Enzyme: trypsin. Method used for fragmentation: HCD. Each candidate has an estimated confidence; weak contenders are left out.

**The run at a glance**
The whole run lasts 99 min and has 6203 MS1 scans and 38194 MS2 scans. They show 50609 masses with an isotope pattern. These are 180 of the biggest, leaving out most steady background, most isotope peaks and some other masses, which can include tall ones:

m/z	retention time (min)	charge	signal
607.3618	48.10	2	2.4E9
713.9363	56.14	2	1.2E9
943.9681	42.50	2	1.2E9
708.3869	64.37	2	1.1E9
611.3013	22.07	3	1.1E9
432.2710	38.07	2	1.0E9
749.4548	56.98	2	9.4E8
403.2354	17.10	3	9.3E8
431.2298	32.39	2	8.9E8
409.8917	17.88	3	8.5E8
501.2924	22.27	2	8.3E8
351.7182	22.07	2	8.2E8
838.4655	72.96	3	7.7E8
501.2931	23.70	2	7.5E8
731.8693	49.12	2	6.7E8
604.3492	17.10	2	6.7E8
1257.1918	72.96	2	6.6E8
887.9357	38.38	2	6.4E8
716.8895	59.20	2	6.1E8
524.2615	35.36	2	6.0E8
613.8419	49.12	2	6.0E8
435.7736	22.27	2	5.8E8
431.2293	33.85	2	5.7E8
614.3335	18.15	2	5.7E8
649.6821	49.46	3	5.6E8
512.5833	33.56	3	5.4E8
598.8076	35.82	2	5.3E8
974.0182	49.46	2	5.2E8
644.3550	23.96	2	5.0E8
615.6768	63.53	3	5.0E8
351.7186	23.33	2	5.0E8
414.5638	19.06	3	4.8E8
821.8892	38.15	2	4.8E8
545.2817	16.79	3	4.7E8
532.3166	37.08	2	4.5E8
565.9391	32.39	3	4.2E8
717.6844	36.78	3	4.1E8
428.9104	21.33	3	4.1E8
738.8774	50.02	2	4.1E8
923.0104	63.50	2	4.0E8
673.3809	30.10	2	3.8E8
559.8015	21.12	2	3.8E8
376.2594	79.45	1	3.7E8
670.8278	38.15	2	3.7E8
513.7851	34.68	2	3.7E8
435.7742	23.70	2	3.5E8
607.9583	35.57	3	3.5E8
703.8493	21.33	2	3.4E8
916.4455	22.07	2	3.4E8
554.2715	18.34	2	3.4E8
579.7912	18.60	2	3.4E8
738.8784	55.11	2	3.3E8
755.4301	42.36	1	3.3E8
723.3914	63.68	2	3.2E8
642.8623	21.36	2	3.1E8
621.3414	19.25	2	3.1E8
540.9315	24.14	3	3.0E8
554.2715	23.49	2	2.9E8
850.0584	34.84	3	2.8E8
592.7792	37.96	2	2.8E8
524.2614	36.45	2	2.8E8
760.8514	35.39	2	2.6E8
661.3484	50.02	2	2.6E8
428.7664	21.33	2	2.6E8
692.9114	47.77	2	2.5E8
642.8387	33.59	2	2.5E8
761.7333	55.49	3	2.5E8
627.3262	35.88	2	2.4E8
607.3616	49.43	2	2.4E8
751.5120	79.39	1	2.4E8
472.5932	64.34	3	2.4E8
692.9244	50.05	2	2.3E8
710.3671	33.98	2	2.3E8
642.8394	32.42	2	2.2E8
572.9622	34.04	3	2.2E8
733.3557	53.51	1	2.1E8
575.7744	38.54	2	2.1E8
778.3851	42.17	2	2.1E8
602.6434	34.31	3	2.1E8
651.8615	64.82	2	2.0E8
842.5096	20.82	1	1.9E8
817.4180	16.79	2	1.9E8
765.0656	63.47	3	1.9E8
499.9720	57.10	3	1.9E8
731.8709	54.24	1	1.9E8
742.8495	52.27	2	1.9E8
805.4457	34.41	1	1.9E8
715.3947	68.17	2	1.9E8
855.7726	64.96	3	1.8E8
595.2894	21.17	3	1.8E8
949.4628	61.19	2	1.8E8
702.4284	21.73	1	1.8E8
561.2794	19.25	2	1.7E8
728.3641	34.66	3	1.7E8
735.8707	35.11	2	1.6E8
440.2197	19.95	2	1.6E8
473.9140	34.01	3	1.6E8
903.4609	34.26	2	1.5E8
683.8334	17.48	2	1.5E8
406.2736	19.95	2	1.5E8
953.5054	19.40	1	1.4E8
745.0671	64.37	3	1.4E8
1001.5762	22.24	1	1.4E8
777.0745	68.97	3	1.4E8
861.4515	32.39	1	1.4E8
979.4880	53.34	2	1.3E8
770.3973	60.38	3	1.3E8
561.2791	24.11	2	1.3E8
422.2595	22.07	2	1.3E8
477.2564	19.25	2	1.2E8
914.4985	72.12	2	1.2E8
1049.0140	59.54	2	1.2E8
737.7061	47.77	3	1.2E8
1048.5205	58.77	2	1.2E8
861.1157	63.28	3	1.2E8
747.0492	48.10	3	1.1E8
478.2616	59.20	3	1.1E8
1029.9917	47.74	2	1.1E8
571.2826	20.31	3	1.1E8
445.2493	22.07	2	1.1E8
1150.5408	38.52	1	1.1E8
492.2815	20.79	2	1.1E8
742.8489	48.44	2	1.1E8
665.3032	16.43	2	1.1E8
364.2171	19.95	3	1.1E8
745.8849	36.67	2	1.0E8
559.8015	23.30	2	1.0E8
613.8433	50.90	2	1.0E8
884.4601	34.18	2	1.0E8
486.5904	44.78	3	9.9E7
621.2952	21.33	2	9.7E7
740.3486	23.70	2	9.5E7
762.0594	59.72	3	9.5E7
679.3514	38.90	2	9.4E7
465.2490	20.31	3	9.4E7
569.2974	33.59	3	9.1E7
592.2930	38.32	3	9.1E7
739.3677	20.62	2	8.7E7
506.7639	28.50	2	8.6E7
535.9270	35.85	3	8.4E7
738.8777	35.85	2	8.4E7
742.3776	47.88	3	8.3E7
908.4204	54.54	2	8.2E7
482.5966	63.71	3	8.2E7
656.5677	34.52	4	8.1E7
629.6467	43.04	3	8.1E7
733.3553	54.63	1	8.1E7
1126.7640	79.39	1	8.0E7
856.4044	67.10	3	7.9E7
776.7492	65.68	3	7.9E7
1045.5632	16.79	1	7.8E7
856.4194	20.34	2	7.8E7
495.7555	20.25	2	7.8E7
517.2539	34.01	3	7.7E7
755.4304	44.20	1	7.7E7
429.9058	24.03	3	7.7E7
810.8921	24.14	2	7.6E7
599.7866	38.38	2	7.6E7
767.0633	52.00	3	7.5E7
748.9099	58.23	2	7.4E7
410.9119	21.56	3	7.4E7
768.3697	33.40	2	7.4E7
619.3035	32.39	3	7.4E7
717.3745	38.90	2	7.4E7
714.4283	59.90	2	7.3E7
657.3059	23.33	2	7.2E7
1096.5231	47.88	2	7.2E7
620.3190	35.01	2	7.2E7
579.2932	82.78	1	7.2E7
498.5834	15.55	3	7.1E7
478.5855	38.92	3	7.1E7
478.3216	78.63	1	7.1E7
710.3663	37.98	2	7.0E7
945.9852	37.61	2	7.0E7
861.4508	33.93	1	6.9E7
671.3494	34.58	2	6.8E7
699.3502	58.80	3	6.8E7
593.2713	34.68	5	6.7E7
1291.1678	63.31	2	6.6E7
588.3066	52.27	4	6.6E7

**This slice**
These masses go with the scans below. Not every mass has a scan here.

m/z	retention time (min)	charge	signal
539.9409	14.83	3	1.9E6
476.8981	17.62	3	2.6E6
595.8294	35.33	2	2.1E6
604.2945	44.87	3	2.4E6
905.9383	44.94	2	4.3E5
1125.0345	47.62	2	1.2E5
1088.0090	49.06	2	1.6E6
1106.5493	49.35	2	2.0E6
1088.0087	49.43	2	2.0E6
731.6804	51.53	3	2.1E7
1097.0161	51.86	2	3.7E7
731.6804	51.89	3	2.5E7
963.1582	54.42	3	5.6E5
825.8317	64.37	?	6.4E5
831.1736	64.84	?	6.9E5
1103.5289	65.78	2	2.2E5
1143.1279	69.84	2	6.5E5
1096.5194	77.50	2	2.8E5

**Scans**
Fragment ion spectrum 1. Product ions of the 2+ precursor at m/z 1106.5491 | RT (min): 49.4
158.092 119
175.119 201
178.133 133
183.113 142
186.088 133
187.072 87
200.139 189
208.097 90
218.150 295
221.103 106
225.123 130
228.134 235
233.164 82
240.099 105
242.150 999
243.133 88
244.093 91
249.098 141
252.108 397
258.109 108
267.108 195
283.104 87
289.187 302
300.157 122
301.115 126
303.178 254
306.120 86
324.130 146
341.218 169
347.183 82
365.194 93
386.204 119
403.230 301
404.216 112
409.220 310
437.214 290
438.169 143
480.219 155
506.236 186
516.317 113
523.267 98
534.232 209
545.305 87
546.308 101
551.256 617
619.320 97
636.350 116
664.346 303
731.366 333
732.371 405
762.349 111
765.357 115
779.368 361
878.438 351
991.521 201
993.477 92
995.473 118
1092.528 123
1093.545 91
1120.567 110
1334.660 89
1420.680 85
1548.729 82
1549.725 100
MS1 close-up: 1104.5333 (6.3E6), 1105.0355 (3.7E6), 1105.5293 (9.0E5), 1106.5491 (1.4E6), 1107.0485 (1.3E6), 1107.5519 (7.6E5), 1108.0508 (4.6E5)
Ions assigned: nothing assigned
Rank 1: no peptide assigned

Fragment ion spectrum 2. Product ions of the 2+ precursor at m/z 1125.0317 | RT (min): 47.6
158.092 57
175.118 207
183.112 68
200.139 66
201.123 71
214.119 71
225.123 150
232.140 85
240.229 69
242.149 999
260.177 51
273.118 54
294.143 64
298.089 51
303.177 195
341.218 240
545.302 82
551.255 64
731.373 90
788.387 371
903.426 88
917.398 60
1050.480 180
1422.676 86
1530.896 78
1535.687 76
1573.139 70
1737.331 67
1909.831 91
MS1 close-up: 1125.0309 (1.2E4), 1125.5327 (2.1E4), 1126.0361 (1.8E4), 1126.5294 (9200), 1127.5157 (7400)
Ions assigned: b2 = 242.149, y7 = 788.387, b3 = 341.218, y1 = 175.118, y3 = 303.177, y9 = 1050.480, b2-NH3 = 225.123, y6 = 731.373, y8 = 903.426, y2 = 232.140, y5 = 545.302, y14 = 1535.687, TV internal = 201.123, VN internal = 214.119, TV-H2O internal = 183.112, y1-NH3 = 158.092, GNT internal = 273.118
Rank 1: LQVVNC(+57.02)NGNTVFDGE(+57.02)LEAGR
ID confidence: 65%
Other possibilities: none

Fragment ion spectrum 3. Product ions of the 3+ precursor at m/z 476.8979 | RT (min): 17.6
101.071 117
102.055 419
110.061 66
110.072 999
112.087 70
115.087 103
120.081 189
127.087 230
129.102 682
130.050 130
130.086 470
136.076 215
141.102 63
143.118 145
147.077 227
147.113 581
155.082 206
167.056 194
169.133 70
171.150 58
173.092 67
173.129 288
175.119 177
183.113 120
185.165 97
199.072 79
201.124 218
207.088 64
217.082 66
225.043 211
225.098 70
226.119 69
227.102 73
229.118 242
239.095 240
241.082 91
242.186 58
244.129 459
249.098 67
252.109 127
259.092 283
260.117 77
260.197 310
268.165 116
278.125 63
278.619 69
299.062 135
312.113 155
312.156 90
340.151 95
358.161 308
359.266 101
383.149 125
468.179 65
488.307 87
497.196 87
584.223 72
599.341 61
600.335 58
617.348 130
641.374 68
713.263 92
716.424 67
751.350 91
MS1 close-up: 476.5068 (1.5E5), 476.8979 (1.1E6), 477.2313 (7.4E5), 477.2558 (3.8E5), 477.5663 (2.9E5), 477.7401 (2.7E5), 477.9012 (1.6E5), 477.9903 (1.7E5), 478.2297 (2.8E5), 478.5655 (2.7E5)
Ions assigned: imm. H = 110.072, y1-H2O = 129.102, y1 = 147.113, y1-NH3 = 130.086, imm. E = 102.055, y2 = 260.197, EVE internal = 358.161, y5 = 617.348, b3 = 383.149, y3 = 359.266, EVE-H2O internal = 340.151, b6 = 713.263, y4 = 488.307, b4 = 497.196, b5 = 584.223, y6 = 716.424, b4++ = 249.098, y5-H2O = 599.341, y2-H2O = 242.186
Rank 1: AC(+71.04)HNSEVEEVIK
ID confidence: 70%
Other possibilities: none

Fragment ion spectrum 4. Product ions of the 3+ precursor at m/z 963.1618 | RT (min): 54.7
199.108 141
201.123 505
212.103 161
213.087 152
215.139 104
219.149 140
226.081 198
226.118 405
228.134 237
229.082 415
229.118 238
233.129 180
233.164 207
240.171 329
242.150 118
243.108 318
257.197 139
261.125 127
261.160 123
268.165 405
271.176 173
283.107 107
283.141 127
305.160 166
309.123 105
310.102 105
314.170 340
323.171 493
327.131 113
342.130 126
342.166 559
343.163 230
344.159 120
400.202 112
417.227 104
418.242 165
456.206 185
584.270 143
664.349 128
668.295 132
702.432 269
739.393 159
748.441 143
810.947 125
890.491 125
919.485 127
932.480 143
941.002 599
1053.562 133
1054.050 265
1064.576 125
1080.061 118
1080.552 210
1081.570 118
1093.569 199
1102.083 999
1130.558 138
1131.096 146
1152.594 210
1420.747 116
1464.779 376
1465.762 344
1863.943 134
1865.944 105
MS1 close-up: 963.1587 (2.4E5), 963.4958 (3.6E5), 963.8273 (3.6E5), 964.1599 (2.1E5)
Ions assigned: y20++ = 1102.083, y17++ = 941.002, b3 = 342.166, PPQ internal = 323.171, b2 = 229.082, PAV internal = 268.165, y14 = 1464.779, a3 = 314.170, y6 = 702.432, DLN internal = 343.163, y21++ = 1152.594, y20-NH3++ = 1093.569, b4 = 456.206, y2-NH3 = 271.176, y3-NH3 = 418.242, PPQPYR internal = 739.393, y17-NH3++ = 932.480, b5 = 584.270, y17-NH3 = 1863.943, y19++ = 1053.562, b6-NH3 = 668.295, y15++ = 810.947, y10 = 1064.576, NQT internal = 344.159, PYR internal = 417.227
Rank 1: (+42.01)-ADLNQTPPQPYRPTTTSSSTPAVFLR
ID confidence: 90%
Other possibilities: none

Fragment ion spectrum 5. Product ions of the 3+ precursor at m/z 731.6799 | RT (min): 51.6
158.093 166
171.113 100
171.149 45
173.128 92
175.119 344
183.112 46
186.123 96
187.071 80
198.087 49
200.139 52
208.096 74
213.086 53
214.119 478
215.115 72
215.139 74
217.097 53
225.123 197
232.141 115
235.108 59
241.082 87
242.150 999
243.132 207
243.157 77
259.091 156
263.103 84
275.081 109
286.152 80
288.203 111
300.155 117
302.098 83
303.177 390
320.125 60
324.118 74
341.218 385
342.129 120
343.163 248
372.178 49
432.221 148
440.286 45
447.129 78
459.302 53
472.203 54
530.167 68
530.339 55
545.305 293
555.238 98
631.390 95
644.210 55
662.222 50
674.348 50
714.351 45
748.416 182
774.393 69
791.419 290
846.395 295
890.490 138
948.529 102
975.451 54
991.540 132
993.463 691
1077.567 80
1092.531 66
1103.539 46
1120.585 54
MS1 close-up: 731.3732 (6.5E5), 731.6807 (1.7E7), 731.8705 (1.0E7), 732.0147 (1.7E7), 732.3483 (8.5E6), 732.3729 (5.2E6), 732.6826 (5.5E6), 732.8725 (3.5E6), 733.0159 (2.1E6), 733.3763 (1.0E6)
Ions assigned: b2 = 242.150, y9 = 993.463, VN internal = 214.119, y3 = 303.177, b3 = 341.218, y1 = 175.119, y8 = 846.395, y5 = 545.305, EL internal = 243.132, b2-NH3 = 225.123, y1-NH3 = 158.093, y4 = 432.221, GEL internal = 300.155, y2 = 232.141, NC(+57.02) internal = 275.081, VN-CO internal = 186.123, FD internal = 263.103, DGE internal = 302.098, y3-NH3 = 286.152, GE internal = 187.071, NC(+57.02)N(+0.98)G internal = 447.129, EL-CO internal = 215.139, y2-NH3 = 215.115, y10 = 1092.531, FDG internal = 320.125, FD-CO internal = 235.108, y9-H2O = 975.451, y6 = 674.348, ELE internal = 372.178, b4 = 440.286
Rank 1: LQVVNC(+57.02)N(+0.98)GNTVFDGELEAGR
ID confidence: 70%
Other possibilities: LQVVNC(+57.02)NGN(+0.98)TVFDGELEAGR 15%; LQVVN(+0.98)C(+57.02)NGNTVFDGELEAGR 5%
Same sequence; the site is what is uncertain.

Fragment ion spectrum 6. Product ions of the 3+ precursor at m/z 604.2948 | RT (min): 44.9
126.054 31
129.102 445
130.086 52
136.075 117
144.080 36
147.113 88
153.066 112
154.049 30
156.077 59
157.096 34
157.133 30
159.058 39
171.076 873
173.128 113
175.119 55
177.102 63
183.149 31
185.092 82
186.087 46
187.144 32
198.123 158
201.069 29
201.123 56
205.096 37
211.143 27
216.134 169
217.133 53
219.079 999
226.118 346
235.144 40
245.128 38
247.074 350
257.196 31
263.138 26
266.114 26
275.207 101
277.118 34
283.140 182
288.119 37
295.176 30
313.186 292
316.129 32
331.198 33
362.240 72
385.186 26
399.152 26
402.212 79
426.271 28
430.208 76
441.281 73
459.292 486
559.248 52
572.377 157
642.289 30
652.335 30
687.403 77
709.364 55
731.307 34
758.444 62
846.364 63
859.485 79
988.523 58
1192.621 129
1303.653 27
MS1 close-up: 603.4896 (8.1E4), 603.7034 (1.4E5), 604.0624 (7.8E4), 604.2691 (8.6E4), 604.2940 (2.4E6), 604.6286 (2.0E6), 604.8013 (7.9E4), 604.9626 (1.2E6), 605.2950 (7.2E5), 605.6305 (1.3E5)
Ions assigned: a2 = 219.079, y4 = 459.292, y1-H2O = 129.102, b2 = 247.074, PQ internal = 226.118, PSK internal = 313.186, PQG internal = 283.140, SK internal = 216.134, PQ-CO internal = 198.123, y5 = 572.377, y11 = 1192.621, y2 = 275.207, y1 = 147.113, PS internal = 185.092, y8 = 859.485, y6 = 687.403, FPQG internal = 430.208, y4-H2O = 441.281, y3 = 362.240, GF-CO internal = 177.102, y7 = 758.444, y9 = 988.523, y13++ = 709.364, FP-CO internal = 217.133, y1-NH3 = 130.086, PQGFE internal = 559.248, QG internal = 186.087, FP internal = 245.128, GF internal = 205.096, TAD internal = 288.119, FE internal = 277.118, PS-CO internal = 157.096, LP-CO internal = 183.149, y2-H2O = 257.196, y12-NH3++ = 652.335, PSK-H2O internal = 295.176, LPSK internal = 426.271, y12-NH3 = 1303.653, LP internal = 211.143
Rank 1: DMFPQGFETADLPSKK
ID confidence: 99%
Other possibilities: none

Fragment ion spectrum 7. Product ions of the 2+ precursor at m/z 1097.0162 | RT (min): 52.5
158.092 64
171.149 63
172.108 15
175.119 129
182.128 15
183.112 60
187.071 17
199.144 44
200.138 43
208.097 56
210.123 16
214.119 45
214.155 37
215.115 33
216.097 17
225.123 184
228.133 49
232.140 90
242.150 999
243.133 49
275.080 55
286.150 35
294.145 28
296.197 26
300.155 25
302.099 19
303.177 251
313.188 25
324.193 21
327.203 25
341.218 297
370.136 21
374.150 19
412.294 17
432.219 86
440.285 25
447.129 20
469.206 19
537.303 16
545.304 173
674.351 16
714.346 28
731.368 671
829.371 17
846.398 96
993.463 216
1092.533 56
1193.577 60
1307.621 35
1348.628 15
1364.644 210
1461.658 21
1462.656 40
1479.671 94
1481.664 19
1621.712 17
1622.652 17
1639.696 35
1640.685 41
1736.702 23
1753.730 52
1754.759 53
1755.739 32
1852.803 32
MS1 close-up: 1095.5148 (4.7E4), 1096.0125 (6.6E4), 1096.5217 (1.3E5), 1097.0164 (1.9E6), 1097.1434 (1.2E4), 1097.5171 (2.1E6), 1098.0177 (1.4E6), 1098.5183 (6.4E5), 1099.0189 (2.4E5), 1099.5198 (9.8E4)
Ions assigned: b2 = 242.150, y7 = 731.368, b3 = 341.218, y3 = 303.177, y9 = 993.463, y13 = 1364.644, b2-NH3 = 225.123, y5 = 545.304, y1 = 175.119, y8 = 846.398, y14 = 1479.671, y2 = 232.140, y4 = 432.219, y1-NH3 = 158.092, VV-CO internal = 171.149, y11 = 1193.577, y10 = 1092.533, NC(+57.02) internal = 275.080, y16 = 1753.730, EL internal = 243.133, QV internal = 228.133, VN internal = 214.119, VV internal = 199.144, QV-CO internal = 200.138, b13 = 1462.656, a2 = 214.155, y3-NH3 = 286.150, y15 = 1639.696, y12 = 1307.621, y2-NH3 = 215.115, y17 = 1852.803, GEL internal = 300.155, QVV internal = 327.203, VVN internal = 313.188, b4 = 440.285, y16-NH3 = 1736.702, y14-H2O = 1461.658, b3-NH3 = 324.193, NC(+57.02)N(+0.98)G internal = 447.129, DGE internal = 302.099, VNC(+57.02) internal = 374.150, GE internal = 187.071, NT internal = 216.097, y8-NH3 = 829.371, a4 = 412.294, y6 = 674.351, b5-NH3 = 537.303
Rank 1: LQVVNC(+57.02)N(+0.98)GNTVFDGELEAGR
ID confidence: 99%
Other possibilities: none

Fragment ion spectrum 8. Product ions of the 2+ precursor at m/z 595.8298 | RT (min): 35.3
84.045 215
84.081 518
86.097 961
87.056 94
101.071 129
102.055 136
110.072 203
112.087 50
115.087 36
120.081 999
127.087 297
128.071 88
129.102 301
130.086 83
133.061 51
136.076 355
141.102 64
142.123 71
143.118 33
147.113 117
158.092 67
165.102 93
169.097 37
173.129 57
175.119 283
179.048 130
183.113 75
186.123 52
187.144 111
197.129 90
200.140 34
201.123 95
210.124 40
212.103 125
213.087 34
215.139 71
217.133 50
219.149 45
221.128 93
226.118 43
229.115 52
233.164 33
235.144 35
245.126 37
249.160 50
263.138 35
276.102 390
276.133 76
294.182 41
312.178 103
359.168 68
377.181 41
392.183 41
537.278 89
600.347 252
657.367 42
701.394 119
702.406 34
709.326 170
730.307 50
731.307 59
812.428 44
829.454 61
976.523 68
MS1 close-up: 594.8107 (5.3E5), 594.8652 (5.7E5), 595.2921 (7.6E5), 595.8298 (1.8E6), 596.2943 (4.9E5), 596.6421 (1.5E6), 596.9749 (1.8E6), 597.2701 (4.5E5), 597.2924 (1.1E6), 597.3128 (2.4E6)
Ions assigned: imm. F = 120.081, imm. L/I = 86.097, y1 = 175.119, y6 = 600.347, imm. Q-NH3 = 84.045, imm. Q = 101.071, y7 = 701.394, a2 = 187.144, b2-H2O = 197.129, b2 = 215.139, y9 = 976.523, y1-NH3 = 158.092, y8 = 829.454, imm. R-NH3 = 112.087, y8-NH3 = 812.428, PAG internal = 226.118, TFQ internal = 377.181, y2-NH3 = 245.126
Rank 1: ITFQTPAGLSR
ID confidence: 99%
Other possibilities: none

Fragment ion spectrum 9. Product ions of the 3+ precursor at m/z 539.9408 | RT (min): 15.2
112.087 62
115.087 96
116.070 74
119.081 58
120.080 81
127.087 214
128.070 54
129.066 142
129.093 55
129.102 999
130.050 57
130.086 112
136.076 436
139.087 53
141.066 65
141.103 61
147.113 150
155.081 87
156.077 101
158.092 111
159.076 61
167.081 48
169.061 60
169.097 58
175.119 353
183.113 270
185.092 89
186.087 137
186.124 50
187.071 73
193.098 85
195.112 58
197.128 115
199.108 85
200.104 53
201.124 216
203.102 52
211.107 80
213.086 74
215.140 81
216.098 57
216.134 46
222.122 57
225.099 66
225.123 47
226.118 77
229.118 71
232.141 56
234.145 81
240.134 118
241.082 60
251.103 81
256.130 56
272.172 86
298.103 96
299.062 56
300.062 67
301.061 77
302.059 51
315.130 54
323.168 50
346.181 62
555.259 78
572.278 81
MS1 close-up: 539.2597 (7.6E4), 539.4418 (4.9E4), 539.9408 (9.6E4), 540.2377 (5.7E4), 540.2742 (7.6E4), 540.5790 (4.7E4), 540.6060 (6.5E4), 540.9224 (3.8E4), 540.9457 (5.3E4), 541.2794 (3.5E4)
Ions assigned: nothing assigned
Rank 1: unassigned

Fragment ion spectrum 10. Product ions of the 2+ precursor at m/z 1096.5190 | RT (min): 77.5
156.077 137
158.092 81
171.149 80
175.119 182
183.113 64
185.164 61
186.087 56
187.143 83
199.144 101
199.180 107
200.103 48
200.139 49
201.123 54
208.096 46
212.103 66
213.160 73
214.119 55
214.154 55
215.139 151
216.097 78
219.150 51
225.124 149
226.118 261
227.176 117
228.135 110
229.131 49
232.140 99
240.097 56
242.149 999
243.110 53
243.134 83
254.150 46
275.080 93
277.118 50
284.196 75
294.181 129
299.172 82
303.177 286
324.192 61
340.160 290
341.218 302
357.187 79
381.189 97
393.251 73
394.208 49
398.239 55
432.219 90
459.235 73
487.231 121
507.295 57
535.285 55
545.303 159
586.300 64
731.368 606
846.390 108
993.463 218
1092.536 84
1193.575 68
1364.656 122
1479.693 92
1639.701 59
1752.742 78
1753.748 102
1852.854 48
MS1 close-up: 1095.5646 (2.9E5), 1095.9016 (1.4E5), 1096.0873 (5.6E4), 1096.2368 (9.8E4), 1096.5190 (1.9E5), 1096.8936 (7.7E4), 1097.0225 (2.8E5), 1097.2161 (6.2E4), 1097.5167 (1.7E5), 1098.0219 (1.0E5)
Relative to scan 7, the neutral mass is about 0.99 Da lighter. Shared peaks include scan 7's y3, y4, y5, y7, y8, y9, y10 and y11. Moved by the same mass: that scan's y16 to 1752.742.
Ions assigned: b2 = 242.149, y7 = 731.368, b3 = 341.218, y3 = 303.177, y9 = 993.463, y1 = 175.119, y5 = 545.303, EL-CO internal = 215.139, b2-NH3 = 225.124, QV internal = 228.135, y8 = 846.390, y16 M+1 = 1753.748, VV internal = 199.144, y2 = 232.140, NC(+57.02) internal = 275.080, y4 = 432.219, y10 = 1092.536, EL internal = 243.134, y1-NH3 = 158.092, VV-CO internal = 171.149, NT internal = 216.097, y16 = 1752.742, y11 = 1193.575, TV-H2O internal = 183.113, b3-NH3 = 324.192, a2 = 214.154, VN internal = 214.119, TV internal = 201.123, QV-CO internal = 200.139
Rank 1: LQVVNC(+57.02)NGNTVFDGELEAGR
ID confidence: 99%
Other possibilities: none

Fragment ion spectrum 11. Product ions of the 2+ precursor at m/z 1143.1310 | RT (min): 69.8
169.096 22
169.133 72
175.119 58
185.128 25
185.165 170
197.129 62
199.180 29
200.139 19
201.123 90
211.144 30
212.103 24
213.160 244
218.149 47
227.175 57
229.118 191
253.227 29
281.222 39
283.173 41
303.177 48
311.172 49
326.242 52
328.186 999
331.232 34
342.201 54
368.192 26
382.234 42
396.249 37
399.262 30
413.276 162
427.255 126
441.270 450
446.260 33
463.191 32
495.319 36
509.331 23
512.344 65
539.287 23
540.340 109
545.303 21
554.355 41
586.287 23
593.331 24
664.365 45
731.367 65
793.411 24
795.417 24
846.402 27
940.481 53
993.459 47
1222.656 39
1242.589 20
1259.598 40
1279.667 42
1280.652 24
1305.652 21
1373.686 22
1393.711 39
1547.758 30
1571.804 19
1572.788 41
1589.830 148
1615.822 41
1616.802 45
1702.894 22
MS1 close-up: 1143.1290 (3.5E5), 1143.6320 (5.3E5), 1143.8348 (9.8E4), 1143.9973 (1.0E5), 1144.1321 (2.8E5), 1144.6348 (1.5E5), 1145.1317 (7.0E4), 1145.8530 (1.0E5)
Ions assigned: nothing assigned
Rank 1: no confident match

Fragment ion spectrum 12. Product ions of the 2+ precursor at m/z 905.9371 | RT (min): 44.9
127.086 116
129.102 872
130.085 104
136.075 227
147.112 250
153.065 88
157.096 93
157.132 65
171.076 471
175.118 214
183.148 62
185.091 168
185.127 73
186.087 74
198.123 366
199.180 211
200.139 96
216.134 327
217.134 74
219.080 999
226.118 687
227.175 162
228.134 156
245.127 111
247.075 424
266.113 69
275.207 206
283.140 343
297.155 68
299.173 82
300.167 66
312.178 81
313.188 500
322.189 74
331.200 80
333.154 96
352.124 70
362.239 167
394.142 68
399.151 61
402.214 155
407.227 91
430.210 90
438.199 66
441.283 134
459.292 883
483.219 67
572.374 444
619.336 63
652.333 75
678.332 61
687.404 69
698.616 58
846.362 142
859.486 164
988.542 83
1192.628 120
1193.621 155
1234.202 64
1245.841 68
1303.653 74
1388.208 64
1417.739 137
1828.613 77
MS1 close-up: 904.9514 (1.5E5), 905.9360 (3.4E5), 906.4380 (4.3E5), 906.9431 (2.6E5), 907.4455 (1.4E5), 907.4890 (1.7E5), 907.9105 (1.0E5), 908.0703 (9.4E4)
The same neutral mass as scan 6, at another charge and at about the same time. Recurring here: scan 6's y2, y3, y4, y5, y6, y8, y9 and y11.
Ions assigned: a2 = 219.080, y4 = 459.292, y1-H2O = 129.102, PSK internal = 313.188, y5 = 572.374, b2 = 247.075, PQG internal = 283.140, y1 = 147.112, y2 = 275.207, y3 = 362.239, y8 = 859.486, y11 M+1 = 1193.621, y13 = 1417.739, y4-H2O = 441.283, y11 = 1192.628, y1-NH3 = 130.085, QGF internal = 333.154, FPQG internal = 430.210, y9 = 988.542, y12-NH3++ = 652.333, y12-NH3 = 1303.653, y6 = 687.404, b3 = 394.142
Rank 1: DMFPQGFETADLPSKK
ID confidence: 99%
Other possibilities: none

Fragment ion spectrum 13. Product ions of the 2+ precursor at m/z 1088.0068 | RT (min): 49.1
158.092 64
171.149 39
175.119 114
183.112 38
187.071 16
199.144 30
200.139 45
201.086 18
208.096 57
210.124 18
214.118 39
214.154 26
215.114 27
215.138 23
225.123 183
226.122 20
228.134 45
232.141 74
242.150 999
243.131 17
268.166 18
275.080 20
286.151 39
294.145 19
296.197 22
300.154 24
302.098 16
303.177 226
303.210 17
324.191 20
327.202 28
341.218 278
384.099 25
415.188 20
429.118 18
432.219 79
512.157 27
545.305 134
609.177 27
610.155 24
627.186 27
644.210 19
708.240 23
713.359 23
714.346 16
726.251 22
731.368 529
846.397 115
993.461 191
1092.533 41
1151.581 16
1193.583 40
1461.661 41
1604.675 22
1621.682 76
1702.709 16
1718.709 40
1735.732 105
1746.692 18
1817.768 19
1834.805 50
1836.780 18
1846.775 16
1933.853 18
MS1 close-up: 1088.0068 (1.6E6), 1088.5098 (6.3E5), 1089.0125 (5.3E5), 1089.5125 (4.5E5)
Ions assigned: b2 = 242.150, y7 = 731.368, b3 = 341.218, y3 = 303.177, y9 = 993.461, b2-NH3 = 225.123, y5 = 545.305, y8 = 846.397, y1 = 175.119, y16 = 1735.732, y4 = 432.219, y15 = 1621.682, y2 = 232.141, y1-NH3 = 158.092, y17 = 1834.805, QV-CO internal = 200.139, QV internal = 228.134, y14 = 1461.661, y10 = 1092.533, y16-NH3 = 1718.709, y11 = 1193.583, y3-NH3 = 286.151, VN internal = 214.118, VV-CO internal = 171.149, VV internal = 199.144, QVV internal = 327.202, y2-NH3 = 215.114, a2 = 214.154, GEL internal = 300.154, y7-H2O = 713.359, y15-NH3 = 1604.675, y4-NH3 = 415.188, NC(+57.02) internal = 275.080, b3-NH3 = 324.191, y17-NH3 = 1817.768, C(+57.02)NGN(-17.03) internal = 429.118, y18 = 1933.853, EA internal = 201.086, GE internal = 187.071, DGE internal = 302.098, y7-NH3 = 714.346
Rank 1: LQVVNC(+57.02)NGN(-17.03)TVFDGELEAGR
ID confidence: 35%
Other possibilities: LQVVNC(+57.02)N(-17.03)GNTVFDGELEAGR 35%
Same sequence; the site is what is uncertain.

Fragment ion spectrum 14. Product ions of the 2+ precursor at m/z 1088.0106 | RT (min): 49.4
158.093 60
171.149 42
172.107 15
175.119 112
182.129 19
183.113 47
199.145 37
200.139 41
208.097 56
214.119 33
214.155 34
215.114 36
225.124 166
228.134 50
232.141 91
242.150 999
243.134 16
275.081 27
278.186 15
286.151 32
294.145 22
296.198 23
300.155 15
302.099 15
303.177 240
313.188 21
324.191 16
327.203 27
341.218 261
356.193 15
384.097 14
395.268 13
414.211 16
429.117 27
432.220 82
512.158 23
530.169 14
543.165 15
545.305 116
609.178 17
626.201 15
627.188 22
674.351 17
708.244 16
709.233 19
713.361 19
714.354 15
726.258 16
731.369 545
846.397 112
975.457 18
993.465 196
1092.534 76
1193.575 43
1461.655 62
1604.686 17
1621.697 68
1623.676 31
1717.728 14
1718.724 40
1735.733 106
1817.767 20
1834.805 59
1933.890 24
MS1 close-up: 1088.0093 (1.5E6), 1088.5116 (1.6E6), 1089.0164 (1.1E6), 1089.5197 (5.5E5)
Ions assigned: b2 = 242.150, y7 = 731.369, b3 = 341.218, y3 = 303.177, y9 = 993.465, b2-NH3 = 225.124, y5 = 545.305, y8 = 846.397, y1 = 175.119, y16 = 1735.733, y2 = 232.141, y4 = 432.220, y10 = 1092.534, y15 = 1621.697, y14 = 1461.655, y1-NH3 = 158.093, y17 = 1834.805, QV internal = 228.134, y11 = 1193.575, VV-CO internal = 171.149, QV-CO internal = 200.139, y16-NH3 = 1718.724, VV internal = 199.145, y2-NH3 = 215.114, a2 = 214.155, VN internal = 214.119, y3-NH3 = 286.151, QVV internal = 327.203, NC(+57.02) internal = 275.081, C(+57.02)NGN(-17.03) internal = 429.117, VVN internal = 313.188, y17-NH3 = 1817.767, y7-H2O = 713.361, y9-H2O = 975.457, y6 = 674.351, EL internal = 243.134, y4-H2O = 414.211, b3-NH3 = 324.191, DGE internal = 302.099, b6 = 714.354, GEL internal = 300.155, y16-H2O = 1717.728
Rank 1: LQVVNC(+57.02)NGN(-17.03)TVFDGELEAGR
ID confidence: 35%
Other possibilities: LQVVNC(+57.02)N(-17.03)GNTVFDGELEAGR 35%
Same sequence; the site is what is uncertain.

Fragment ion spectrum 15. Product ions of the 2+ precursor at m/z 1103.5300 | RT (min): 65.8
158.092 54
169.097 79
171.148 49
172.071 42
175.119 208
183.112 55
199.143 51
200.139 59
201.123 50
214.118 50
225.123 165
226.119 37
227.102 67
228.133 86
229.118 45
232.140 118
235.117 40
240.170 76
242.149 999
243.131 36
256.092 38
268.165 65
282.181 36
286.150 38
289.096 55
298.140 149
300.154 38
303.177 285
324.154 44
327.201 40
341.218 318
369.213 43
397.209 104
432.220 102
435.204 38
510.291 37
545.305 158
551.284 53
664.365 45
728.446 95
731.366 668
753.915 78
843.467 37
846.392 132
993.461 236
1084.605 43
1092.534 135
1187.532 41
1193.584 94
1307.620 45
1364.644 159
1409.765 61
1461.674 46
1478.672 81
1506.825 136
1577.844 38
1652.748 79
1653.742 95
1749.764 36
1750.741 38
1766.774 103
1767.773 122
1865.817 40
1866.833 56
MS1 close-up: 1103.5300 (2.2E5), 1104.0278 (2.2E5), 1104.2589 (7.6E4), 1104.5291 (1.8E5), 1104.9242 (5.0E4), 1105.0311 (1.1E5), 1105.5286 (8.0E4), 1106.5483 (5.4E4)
Compared with scan 10, this peptide measures about 14.02 Da heavier. The peaks in common include that scan's y3, y4, y5, y7, y8, y9, y10 and y11. Shifted by that mass: scan 10's y16 to 1766.774.
Ions assigned: b2 = 242.149, y7 = 731.366, b3 = 341.218, y3 = 303.177, y9 = 993.461, y1 = 175.119, b2-NH3 = 225.123, y13 = 1364.644, y5 = 545.305, y10 = 1092.534, y8 = 846.392, y16 M+1 = 1767.773, y2 = 232.140, y16 = 1766.774, y4 = 432.220, y11 = 1193.584, QV internal = 228.133, y14 = 1478.672, QV-CO internal = 200.139, NC(+71.04) internal = 289.096, TV-H2O internal = 183.112, y1-NH3 = 158.092, VV internal = 199.143, VN internal = 214.118, TV internal = 201.123, VV-CO internal = 171.148, y12 = 1307.620, NG internal = 172.071, QVV internal = 327.201, y3-NH3 = 286.150, GEL internal = 300.154, EL internal = 243.131
Rank 1: LQVVNC(+71.04)NGNTVFDGELEAGR
ID confidence: 75%
Other possibilities: none

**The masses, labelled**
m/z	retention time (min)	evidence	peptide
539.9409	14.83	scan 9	unknown
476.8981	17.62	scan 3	AC(+71.04)HNSEVEEVIK (uncertain)
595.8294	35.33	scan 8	ITFQTPAGLSR
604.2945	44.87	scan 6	DMFPQGFETADLPSKK
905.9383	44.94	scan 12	DMFPQGFETADLPSKK
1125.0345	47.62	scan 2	LQVVNC(+57.02)NGNTVFDGE(+57.02)LEAGR (uncertain)
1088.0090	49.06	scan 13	LQVVNC(+57.02)NGN(-17.03)TVFDGELEAGR (only a guess)
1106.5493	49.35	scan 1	unknown
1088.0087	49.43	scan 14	LQVVNC(+57.02)NGN(-17.03)TVFDGELEAGR (only a guess)
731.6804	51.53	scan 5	LQVVNC(+57.02)N(+0.98)GNTVFDGELEAGR (site uncertain)
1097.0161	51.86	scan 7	LQVVNC(+57.02)N(+0.98)GNTVFDGELEAGR
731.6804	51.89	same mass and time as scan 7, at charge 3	LQVVNC(+57.02)N(+0.98)GNTVFDGELEAGR
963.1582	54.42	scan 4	(+42.01)-ADLNQTPPQPYRPTTTSSSTPAVFLR
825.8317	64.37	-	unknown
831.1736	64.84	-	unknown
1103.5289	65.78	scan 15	LQVVNC(+71.04)NGNTVFDGELEAGR (uncertain)
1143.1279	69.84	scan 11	unknown
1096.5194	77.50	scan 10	LQVVNC(+57.02)NGNTVFDGELEAGR